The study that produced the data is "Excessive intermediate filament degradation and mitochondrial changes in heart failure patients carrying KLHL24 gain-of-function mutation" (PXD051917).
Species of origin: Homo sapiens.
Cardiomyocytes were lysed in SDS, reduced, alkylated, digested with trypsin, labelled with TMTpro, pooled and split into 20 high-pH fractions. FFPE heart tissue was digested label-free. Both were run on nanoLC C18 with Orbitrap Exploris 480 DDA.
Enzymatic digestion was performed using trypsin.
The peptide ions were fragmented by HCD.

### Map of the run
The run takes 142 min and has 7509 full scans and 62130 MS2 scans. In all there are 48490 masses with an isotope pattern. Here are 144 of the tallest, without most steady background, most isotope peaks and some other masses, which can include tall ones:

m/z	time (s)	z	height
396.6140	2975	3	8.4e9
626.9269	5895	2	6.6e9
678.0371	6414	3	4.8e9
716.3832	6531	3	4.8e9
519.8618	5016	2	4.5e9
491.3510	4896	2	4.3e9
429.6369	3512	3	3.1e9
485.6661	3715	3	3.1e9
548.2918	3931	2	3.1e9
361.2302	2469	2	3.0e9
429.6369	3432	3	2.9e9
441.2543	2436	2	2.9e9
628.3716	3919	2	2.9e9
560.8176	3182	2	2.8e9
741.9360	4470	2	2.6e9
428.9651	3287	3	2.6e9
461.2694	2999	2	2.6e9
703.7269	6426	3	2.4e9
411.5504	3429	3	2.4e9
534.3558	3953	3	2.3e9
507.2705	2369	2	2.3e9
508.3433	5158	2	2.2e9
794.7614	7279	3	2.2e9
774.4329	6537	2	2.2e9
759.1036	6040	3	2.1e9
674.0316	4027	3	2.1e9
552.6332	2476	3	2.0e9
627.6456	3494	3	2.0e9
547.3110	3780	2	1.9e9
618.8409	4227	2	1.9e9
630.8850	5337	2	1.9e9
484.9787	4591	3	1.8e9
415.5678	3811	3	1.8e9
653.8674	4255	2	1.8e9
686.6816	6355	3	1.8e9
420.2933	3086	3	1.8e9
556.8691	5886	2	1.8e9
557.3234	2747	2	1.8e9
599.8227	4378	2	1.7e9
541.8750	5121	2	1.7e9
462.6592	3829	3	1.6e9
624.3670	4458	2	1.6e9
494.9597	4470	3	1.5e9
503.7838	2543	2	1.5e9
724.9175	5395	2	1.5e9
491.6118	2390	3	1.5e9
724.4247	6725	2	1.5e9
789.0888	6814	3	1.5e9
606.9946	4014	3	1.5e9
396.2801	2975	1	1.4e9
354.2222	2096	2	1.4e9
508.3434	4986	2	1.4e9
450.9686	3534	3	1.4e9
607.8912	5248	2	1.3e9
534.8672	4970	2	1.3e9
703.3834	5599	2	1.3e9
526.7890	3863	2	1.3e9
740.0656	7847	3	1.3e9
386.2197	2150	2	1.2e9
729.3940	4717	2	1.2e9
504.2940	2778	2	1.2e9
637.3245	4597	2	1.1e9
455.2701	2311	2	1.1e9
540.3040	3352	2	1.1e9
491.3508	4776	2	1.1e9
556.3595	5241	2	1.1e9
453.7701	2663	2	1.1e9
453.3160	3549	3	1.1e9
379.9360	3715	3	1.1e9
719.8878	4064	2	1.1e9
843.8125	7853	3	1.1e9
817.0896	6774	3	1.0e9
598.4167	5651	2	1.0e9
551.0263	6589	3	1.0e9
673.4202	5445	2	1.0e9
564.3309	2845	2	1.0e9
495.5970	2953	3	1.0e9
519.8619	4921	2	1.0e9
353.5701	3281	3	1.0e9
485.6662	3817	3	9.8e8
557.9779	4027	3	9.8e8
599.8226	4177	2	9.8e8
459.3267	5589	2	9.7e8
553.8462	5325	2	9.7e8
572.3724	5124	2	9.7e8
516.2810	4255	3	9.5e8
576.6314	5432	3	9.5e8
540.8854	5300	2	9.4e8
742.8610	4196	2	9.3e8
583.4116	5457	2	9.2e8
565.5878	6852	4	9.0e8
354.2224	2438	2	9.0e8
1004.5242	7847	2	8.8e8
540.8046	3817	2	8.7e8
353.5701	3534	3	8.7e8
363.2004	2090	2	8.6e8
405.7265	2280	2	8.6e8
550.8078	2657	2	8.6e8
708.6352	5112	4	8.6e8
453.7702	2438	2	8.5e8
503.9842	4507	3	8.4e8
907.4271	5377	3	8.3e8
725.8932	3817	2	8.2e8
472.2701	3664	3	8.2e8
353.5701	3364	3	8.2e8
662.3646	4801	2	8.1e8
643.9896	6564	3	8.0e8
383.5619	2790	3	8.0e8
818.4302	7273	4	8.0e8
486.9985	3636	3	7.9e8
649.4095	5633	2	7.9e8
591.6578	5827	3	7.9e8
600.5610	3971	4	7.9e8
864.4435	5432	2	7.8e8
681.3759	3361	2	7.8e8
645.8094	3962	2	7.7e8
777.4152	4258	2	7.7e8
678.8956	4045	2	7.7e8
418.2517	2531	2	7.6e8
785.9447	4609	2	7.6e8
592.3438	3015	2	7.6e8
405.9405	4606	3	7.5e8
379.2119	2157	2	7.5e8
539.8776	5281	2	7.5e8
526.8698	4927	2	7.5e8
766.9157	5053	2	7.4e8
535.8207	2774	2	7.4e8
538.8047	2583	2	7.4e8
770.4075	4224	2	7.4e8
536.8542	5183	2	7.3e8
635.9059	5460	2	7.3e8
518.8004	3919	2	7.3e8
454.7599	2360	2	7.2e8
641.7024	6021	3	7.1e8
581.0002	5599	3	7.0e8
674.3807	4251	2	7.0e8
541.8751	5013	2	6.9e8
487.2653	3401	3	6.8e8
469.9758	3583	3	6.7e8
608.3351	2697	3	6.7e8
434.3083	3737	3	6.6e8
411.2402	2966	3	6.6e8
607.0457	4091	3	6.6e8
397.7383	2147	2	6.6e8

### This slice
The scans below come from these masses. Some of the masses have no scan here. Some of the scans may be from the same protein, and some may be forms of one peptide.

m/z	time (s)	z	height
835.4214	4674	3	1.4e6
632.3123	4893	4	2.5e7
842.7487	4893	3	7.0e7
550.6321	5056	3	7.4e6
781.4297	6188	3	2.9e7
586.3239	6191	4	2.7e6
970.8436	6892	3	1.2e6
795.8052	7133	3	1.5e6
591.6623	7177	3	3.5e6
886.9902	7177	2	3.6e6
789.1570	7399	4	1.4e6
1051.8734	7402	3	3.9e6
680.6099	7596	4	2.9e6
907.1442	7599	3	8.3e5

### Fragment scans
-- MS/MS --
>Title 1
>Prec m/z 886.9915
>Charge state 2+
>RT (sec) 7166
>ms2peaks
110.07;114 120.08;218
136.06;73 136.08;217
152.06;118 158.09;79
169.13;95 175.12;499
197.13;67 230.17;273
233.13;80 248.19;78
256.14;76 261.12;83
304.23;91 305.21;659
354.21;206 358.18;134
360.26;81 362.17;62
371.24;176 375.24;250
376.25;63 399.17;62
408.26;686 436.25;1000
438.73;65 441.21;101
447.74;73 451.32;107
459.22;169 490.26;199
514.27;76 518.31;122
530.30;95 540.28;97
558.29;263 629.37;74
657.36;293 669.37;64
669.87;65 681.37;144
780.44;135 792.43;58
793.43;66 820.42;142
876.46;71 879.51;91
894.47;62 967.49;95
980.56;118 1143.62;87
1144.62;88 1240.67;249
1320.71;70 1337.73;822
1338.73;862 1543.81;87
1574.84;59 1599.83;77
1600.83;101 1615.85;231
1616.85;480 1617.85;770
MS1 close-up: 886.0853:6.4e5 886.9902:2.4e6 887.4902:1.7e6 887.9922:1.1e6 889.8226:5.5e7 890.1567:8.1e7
Fragment matches: b1 (436.25), y11 iso1 (1338.73), y11 (1337.73), a1 (408.26), whole tag (305.21), y1 (175.12), int. PPYTVV (657.36), int. PPYTV (558.29), y10 (1240.67), immonium F (120.08), immonium Y (136.08), y3-NH3 (354.21), y3 (371.24), int. PPYT (459.22), y5 (681.37), y6 (780.44), int. PPY (358.18), y4 (518.31), y8 (980.56), int. PV-CO (169.13), y7 (879.51), y9 iso1 (1144.62), y9 (1143.62), int. PY (261.12), int. PY-CO (233.13), y1-NH3 (158.09), b5-H2O (876.46), y11-NH3 (1320.71), int. PV (197.13), b4 (793.43), y11++ iso1 (669.87), y11++ (669.37), b5 (894.47), int. PYT (362.17)
Ranking: {"[+304.2071]-MPPYTVVYFPVR": "99%"}

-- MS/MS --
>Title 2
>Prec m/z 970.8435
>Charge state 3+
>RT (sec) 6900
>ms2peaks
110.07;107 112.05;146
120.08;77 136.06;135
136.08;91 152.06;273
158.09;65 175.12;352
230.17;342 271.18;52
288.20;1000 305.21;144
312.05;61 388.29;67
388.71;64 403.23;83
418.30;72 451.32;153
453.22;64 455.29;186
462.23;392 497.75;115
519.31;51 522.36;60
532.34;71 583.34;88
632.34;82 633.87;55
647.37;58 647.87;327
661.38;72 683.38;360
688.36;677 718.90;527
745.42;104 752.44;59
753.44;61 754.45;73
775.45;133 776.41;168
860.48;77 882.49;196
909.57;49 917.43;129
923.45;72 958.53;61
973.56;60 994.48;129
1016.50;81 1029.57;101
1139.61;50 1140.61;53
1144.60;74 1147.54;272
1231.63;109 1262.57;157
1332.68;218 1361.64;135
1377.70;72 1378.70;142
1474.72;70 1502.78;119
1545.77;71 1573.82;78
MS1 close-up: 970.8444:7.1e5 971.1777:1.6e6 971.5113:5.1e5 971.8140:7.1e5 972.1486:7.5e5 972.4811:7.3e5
Fragment matches: y2 (288.20), y6 (688.36), b8++ (718.90), b7++ (683.38), y1 (175.12), b6++ (647.87), y10 (1147.54), b11++ (882.49), b3++ (455.29), y11 (1262.57), whole tag (305.21), y12 (1361.64), b9++ (775.45), y8 (917.43), b5++ (583.34), y3 (403.23), y9 (1016.50), y14 (1545.77), y13 (1474.72), y1-NH3 (158.09), y2-NH3 (271.18), b4++ (519.31), b3 (909.57)
Ranking: {"[+304.2071]-GK[+304.2071]DQQEAALVDMVNDGVEDLR": "99%"}

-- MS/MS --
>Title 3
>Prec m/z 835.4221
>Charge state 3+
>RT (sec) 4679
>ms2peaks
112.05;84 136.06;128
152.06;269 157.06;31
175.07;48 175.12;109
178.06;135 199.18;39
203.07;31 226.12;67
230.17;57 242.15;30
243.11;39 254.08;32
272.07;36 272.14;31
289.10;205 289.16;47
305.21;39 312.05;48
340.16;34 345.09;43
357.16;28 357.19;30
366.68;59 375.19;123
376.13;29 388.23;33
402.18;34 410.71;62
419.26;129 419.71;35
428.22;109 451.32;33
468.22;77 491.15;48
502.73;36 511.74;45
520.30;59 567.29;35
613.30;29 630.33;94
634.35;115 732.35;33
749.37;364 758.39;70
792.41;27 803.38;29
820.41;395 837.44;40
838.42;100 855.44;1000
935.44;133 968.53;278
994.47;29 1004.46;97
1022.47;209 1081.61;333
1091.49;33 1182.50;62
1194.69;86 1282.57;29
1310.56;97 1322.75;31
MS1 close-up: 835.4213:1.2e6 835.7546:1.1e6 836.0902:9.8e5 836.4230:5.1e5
Fragment matches: y7 (855.44), b5 (820.41), b4 (749.37), y9 (1081.61), y8 (968.53), b7 (1022.47), int. C[+57.0215]Q (289.10), b6 (935.44), b1 (419.26), b3 (634.35), y7++ (428.22), y1 (175.12), y7-NH3 (838.42), b9 (1310.56), b7-H2O (1004.46), y5 (630.33), y10 (1194.69), int. PQNQ (468.22), y6 (758.39), int. PQ (226.12), b8 (1182.50), b2 (520.30), int. N[+0.9840]S-CO (175.07), int. N[+0.9840]SC[+57.0215]Q (491.15), y2 (289.16), int. QN (243.11), whole tag (305.21), int. PQNQV (567.29), y7-NH3++ (419.71), int. PQN (340.16), int. C[+57.0215]QI (402.18), b4-NH3 (732.35), y3 (388.23), int. N[+0.9840]S (203.07), y2-NH3 (272.14), y11 (1322.75), int. QI (242.15), a7 (994.47), a9 (1282.57), int. SC[+57.0215]Q (376.13), b5-NH3 (803.38), y5-NH3 (613.30), a5 (792.41)
Ranking: {"[+304.2071]-NTNDAN[+0.9840]SC[+57.0215]QIIIPQNQVNR": "99%"}

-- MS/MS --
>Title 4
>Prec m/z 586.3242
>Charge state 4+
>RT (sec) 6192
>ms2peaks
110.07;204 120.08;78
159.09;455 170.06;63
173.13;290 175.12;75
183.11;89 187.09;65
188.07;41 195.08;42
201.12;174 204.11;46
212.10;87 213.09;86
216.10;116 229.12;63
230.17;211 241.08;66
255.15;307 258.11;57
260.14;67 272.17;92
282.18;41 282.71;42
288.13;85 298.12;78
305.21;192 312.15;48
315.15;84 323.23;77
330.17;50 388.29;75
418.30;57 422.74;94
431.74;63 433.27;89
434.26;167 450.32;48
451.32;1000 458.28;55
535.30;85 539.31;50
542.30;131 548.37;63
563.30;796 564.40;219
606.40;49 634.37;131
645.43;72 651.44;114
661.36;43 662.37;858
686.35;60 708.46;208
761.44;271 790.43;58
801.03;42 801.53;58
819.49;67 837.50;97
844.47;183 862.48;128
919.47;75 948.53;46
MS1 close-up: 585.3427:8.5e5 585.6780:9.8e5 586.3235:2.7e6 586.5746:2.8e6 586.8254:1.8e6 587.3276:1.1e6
Fragment matches: y1 (451.32), b3 (662.37), b2 (563.30), immonium W (159.09), int. VT-CO (173.13), b4 (761.44), y2 (564.40), y4 (708.46), whole tag (305.21), b5-H2O (844.47), int. VT (201.12), b1 (434.26), a3 (634.37), b5 (862.48), y3 (651.44), y5 (837.50), int. VT-H2O (183.11), int. TW (288.13), a2 (535.30), int. WQ (315.15), y5-H2O (819.49), int. TW-CO (260.14), int. EV (229.12), int. QE (258.11), int. TVE (330.17), int. TVE-H2O (312.15), y6-NH3 (948.53), y2++ (282.71)
Ranking: {"[+304.2071]-EEVVTVETWQEGSLK[+304.2071]": "99%"}

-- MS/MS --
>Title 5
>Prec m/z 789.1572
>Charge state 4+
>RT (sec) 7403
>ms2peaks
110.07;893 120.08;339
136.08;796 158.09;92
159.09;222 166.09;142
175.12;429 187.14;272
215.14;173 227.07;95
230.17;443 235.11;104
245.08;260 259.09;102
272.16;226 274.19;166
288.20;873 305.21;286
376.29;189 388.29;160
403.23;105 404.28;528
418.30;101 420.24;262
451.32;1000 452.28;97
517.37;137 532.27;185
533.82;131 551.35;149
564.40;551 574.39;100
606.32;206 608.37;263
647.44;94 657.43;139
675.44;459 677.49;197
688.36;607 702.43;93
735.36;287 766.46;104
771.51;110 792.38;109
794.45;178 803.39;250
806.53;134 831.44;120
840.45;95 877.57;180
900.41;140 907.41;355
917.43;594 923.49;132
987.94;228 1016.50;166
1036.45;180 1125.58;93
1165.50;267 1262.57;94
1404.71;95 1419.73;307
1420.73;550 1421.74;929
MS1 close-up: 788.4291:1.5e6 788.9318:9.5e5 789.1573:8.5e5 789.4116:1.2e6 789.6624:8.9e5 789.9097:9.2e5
Relative to scan 2, the neutral mass is about 243.09 Da heavier. The peaks in common include that scan's y1, y2, y3, y6, y8, y9 and y11. Moved by the same mass, divided by the ion's charge: that scan's b8++ to 840.45 (b13++ here).
Fragment matches: y2 (288.20), immonium Y (136.08), y6 (688.36), y8 (917.43), y1 (175.12), whole tag (305.21), a2 (187.14), y7 (803.39), b3 (272.16), y4 (532.27), b2 (215.14), y9 (1016.50), y8-NH3 (900.41), b13-H2O++ (831.44), y3 (403.23), b13++ (840.45), y11 (1262.57), y1-NH3 (158.09)
Ranking: {"TLGLYGK[+304.2071]DQQEAALVDMVNDGVEDLR": "90%"}

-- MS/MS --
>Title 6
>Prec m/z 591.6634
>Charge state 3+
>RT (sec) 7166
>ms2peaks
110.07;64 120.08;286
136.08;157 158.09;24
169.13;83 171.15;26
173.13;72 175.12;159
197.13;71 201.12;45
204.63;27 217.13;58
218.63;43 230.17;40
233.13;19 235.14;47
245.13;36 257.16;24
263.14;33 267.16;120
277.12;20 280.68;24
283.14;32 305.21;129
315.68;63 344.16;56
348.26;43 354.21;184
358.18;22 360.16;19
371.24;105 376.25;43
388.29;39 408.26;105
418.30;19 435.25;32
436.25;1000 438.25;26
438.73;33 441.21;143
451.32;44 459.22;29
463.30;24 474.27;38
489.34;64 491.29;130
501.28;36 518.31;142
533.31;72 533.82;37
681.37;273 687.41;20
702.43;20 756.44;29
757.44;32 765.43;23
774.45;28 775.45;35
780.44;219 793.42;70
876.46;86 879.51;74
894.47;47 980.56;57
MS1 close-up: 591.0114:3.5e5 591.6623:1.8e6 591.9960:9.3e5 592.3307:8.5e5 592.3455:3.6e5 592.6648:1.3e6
The same neutral mass as scan 1, at another charge and at about the same time. The peaks in common include that scan's b5, y1, y3, y4, y5, y6, y7 and y8.
Fragment matches: b1 (436.25), immonium F (120.08), y5 (681.37), y6 (780.44), y3-NH3 (354.21), y1 (175.12), immonium Y (136.08), y4 (518.31), whole tag (305.21), y3 (371.24), a1 (408.26), b5-H2O (876.46), int. PV-CO (169.13), y7 (879.51), b2 (533.31), int. TV-CO (173.13), int. PV (197.13), b4 (793.42), int. FP-CO (217.13), y8 (980.56), b5 (894.47), int. VY-CO (235.14), int. TV (201.12), y4-NH3 (501.28), int. FP (245.13), int. VY (263.14), int. PPYT (459.22), y2-NH3 (257.16), y1-NH3 (158.09), a4 (765.43), int. PPY (358.18)
Ranking: {"[+304.2071]-MPPYTVVYFPVR": "99%"}

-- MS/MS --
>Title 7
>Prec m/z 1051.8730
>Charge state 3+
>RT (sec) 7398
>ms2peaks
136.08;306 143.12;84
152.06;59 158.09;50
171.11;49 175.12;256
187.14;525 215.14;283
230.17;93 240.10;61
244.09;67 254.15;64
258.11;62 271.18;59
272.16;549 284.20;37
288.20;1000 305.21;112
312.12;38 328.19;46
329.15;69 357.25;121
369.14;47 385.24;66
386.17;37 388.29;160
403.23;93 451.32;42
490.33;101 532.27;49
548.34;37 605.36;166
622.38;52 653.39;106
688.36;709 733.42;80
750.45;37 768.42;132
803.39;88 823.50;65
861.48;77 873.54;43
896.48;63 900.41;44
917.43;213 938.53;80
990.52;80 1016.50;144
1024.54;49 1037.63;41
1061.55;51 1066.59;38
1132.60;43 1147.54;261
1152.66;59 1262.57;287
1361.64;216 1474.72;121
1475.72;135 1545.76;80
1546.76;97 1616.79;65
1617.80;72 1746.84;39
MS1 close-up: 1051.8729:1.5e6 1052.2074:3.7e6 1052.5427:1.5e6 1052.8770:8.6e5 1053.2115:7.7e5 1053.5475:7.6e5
The same neutral mass as scan 5, at another charge and at about the same time. The peaks in common include that scan's y2, y3, y4, y6, y7, y8, y9 and y11.
Fragment matches: y2 (288.20), y6 (688.36), b3 (272.16), a2 (187.14), immonium Y (136.08), y11 (1262.57), b2 (215.14), y10 (1147.54), y1 (175.12), y12 (1361.64), y8 (917.43), int. GK[+304.2071]D (605.36), y9 (1016.50), y13 iso1 (1475.72), int. YGK[+304.2071]D (768.42), a4 (357.25), y13 (1474.72), whole tag (305.21), int. YGK[+304.2071] (653.39), int. GK[+304.2071] (490.33), y14 iso1 (1546.76), y3 (403.23), y7 (803.39), int. LG-CO (143.12), y14 (1545.76), int. GK[+304.2071]DQ (733.42), y15 iso1 (1617.80), int. QEA (329.15), int. DQ (244.09), b4 (385.24), y15 (1616.79), b3-H2O (254.15), int. QE (258.11), int. QE-H2O (240.10), y2-NH3 (271.18), b8 (1152.66), y1-NH3 (158.09), int. LG (171.11), y4 (532.27), int. LVD (328.19), y8-NH3 (900.41), b7 (1037.63), int. QQE (386.17), int. K[+304.2071]D (548.34), int. LGL (284.20)
Ranking: {"TLGLYGK[+304.2071]DQQEAALVDMVNDGVEDLR": "99%"}

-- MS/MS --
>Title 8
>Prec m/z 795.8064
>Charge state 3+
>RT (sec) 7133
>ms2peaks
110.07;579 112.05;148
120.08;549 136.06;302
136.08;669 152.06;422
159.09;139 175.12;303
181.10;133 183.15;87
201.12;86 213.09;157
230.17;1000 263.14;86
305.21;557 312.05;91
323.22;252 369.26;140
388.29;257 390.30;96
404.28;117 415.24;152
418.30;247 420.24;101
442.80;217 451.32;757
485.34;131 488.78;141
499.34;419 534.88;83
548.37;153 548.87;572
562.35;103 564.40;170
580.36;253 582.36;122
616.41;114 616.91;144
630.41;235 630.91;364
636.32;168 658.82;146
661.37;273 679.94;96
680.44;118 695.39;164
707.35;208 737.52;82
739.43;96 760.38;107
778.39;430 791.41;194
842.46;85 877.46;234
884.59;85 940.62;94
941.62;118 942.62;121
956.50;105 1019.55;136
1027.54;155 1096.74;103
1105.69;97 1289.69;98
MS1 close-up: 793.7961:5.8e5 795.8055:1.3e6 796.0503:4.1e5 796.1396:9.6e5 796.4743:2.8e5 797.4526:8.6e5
Fragment matches: y1 (451.32), immonium Y (136.08), b4++ (548.87), whole tag (305.21), immonium F (120.08), b3++ (499.34), b5++ iso1 (630.91), y2 (580.36), b5++ (630.41), b2++ (442.80), y3 (695.39), y6 (1027.54), b1++ (369.26), b6++ iso1 (680.44), y5 (956.50), y2-H2O (562.35), b4 (1096.74), b6++ (679.94), b2 (884.59), y4 (842.46), b1 (737.52)
Ranking: {"[+304.2071]-K[+304.2071]FLVYVANFDEK[+304.2071]": "99%"}

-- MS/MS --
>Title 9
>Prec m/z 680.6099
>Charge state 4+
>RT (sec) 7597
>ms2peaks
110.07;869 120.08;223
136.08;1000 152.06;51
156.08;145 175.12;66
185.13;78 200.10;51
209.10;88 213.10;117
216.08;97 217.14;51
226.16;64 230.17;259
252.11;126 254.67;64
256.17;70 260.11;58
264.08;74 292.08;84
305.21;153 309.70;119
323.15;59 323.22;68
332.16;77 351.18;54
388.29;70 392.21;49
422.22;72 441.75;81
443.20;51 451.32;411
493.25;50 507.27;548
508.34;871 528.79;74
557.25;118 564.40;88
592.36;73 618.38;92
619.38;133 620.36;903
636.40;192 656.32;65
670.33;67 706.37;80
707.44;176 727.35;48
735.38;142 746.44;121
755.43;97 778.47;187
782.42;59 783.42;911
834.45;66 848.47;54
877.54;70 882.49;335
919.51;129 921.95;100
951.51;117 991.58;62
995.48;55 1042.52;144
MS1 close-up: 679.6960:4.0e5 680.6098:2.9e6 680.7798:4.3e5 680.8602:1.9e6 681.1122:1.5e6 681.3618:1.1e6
Fragment matches: immonium Y (136.08), b4 (783.42), b3 (620.36), y2 (508.34), immonium H (110.07), b2 (507.27), y1 (451.32), b5 (882.49), immonium F (120.08), y3 (636.40), y5 (778.47), y4 (707.44), whole tag (305.21), b6 (1042.52), y3-NH3 (619.38), int. HN (252.11), b13++ (921.95), a4 (755.43), int. AH (209.10), int. C[+57.0215]M (292.08), int. C[+57.0215]M-CO (264.08), a3 (592.36), int. AHNV (422.22), y6 (877.54), y1++ (226.16), y2++ (254.67), y7 (991.58), int. AHN (323.15), int. VC[+57.0215] (260.11), int. HNV (351.18), int. AQ (200.10), int. SFAH (443.20)
Ranking: {"[+304.2071]-SDIYVC[+57.0215]MISFAHNVAAQGK[+304.2071]": "99%"}

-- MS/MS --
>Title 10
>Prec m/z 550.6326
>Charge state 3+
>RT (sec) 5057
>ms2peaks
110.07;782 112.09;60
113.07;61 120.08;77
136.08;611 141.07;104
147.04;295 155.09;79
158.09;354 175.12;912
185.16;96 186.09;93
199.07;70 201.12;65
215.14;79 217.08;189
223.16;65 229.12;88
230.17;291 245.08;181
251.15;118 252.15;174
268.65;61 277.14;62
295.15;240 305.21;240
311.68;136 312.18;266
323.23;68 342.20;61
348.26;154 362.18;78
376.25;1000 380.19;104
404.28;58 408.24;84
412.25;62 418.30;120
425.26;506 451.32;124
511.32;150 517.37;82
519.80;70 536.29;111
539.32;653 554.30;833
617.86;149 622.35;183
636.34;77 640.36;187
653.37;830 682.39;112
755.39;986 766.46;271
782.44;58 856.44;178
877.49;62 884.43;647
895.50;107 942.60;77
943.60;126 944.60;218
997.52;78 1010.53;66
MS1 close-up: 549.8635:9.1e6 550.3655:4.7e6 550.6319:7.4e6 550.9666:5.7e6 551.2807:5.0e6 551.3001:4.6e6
Fragment matches: b1 (376.25), b4 (755.39), y1 (175.12), y4 (554.30), y5 (653.37), immonium H (110.07), b2 (539.32), b5 (884.43), immonium Y (136.08), y3 (425.26), y1-NH3 (158.09), y6 (766.46), y2 (312.18), whole tag (305.21), y2-NH3 (295.15), int. TD (217.08), b3 (640.36), b3-H2O (622.35), int. DE (245.08), a5 (856.44), a1 (348.26), a2 (511.32), int. LH (251.15), y4-H2O (536.29), y7 (895.50), int. ELH (380.19), int. VE (229.12), y3-NH3 (408.24), b6 (997.52), int. ELH-H2O (362.18), y5-NH3 (636.34), int. TD-H2O (199.07), y8 (1010.53), int. VE-CO (201.12), int. LH-CO (223.16), y7-H2O (877.49), y4-H2O++ (268.65), int. ELV (342.20), immonium R-NH3 (112.09)
Ranking: {"[+304.2071]-AYTDELVELHR": "99%"}

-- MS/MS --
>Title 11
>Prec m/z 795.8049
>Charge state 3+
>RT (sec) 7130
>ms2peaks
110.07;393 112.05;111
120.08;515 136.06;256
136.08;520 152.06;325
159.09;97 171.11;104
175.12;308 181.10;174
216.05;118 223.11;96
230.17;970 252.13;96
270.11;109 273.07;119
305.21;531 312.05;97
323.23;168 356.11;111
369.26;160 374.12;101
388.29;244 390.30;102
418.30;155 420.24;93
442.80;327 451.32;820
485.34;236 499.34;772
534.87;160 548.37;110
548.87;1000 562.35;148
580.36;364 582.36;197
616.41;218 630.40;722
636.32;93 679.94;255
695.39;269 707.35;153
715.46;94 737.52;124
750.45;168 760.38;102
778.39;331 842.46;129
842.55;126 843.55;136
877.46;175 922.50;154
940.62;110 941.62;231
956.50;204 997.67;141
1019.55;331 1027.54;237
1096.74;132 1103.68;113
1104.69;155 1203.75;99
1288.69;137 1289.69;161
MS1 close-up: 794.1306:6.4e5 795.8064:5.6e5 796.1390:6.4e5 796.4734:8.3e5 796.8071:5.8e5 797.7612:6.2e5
The same precursor as scan 8 and at about the same time. Shared peaks include that scan's b5++, b6++, y1, y2, y3, y4, y5 and y6.
Fragment matches: b4++ (548.87), y1 (451.32), b3++ (499.34), b5++ (630.40), whole tag (305.21), immonium Y (136.08), immonium F (120.08), y2 (580.36), b2++ (442.80), y3 (695.39), b6++ (679.94), y6 (1027.54), y5 (956.50), b1++ (369.26), y2-H2O (562.35), b3 (997.67), b4 (1096.74), y4 (842.46), b1 (737.52), int. VA (171.11), b7++ (715.46)
Ranking: {"[+304.2071]-K[+304.2071]FLVYVANFDEK[+304.2071]": "99%"}

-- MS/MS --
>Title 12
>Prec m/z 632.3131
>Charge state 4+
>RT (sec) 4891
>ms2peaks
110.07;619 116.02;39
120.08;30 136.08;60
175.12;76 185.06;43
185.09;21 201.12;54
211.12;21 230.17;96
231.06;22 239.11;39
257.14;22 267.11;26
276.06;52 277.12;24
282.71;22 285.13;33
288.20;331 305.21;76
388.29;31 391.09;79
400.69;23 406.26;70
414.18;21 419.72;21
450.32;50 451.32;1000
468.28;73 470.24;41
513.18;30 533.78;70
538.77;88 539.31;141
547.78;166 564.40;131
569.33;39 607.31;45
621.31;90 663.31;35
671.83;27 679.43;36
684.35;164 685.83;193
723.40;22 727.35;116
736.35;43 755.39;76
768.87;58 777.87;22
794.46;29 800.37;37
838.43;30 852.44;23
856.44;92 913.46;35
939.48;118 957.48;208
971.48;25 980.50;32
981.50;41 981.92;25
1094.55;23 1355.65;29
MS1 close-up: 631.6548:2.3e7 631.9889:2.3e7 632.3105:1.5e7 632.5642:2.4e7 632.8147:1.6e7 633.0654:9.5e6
Fragment matches: y1 (451.32), immonium H (110.07), b6 (957.48), b9++ (685.83), b7++ (547.78), b3 (684.35), y2 (564.40), b6-H2O (939.48), b10-H2O++ (727.35), b5 (856.44), b8++ (621.31), b7-H2O++ (538.77), int. C[+57.0215]DD (391.09), whole tag (305.21), b4 (755.39), b1 (406.26), immonium Y (136.08), int. C[+57.0215]D (276.06), b10++ (736.35), int. TH (239.11), b2 (569.33), y3 (679.43), int. HF (285.13), b5-H2O (838.43), immonium F (120.08), y4 (794.46), b14++ (981.92), int. FE (277.12), b7 (1094.55), b11-H2O++ (777.87), int. HF-CO (257.14), int. DD (231.06), y2++ (282.71), int. TH-CO (211.12), int. HFE (414.18)
Ranking: {"[+304.2071]-TYDATTHFETTC[+57.0215]DDIK[+304.2071]": "99%"}

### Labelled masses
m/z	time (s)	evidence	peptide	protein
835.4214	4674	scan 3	[+304.2071]-NTNDAN[+0.9840]SC[+57.0215]QIIIPQNQVNR	GDI2 (or a close relative)
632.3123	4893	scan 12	[+304.2071]-TYDATTHFETTC[+57.0215]DDIK[+304.2071]	GDI2
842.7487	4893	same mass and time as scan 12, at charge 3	[+304.2071]-TYDATTHFETTC[+57.0215]DDIK[+304.2071]	GDI2
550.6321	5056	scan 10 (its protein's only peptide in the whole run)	[+304.2071]-AYTDELVELHR	MLLT1 (rests on one peptide)
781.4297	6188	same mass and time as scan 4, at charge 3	[+304.2071]-EEVVTVETWQEGSLK[+304.2071]	GSTP1
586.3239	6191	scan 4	[+304.2071]-EEVVTVETWQEGSLK[+304.2071]	GSTP1
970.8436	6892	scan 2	[+304.2071]-GK[+304.2071]DQQEAALVDMVNDGVEDLR	GSTP1
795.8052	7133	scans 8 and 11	[+304.2071]-K[+304.2071]FLVYVANFDEK[+304.2071]	GDI2
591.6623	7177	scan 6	[+304.2071]-MPPYTVVYFPVR	GSTP1
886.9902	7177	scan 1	[+304.2071]-MPPYTVVYFPVR	GSTP1
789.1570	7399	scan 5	TLGLYGK[+304.2071]DQQEAALVDMVNDGVEDLR	GSTP1
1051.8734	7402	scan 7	TLGLYGK[+304.2071]DQQEAALVDMVNDGVEDLR	GSTP1
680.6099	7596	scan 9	[+304.2071]-SDIYVC[+57.0215]MISFAHNVAAQGK[+304.2071]	GDI2
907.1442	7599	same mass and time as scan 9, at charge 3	[+304.2071]-SDIYVC[+57.0215]MISFAHNVAAQGK[+304.2071]	GDI2

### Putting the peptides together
- Scans 1, 2, 4, 5, 6 and 7: 4 peptides of Glutathione S-transferase P (GSTP1, P09211). These scans cover residues 1-12, 31-45 and 76-101 of its 210 residues.
- Scans 3, 8, 9, 11 and 12: 4 peptides of Rab GDP dissociation inhibitor beta (GDI2, P50395). These scans cover residues 142-153, 310-328, 330-348 and 403-418 of its 445 residues. 1 of the peptides could also come from a close relative.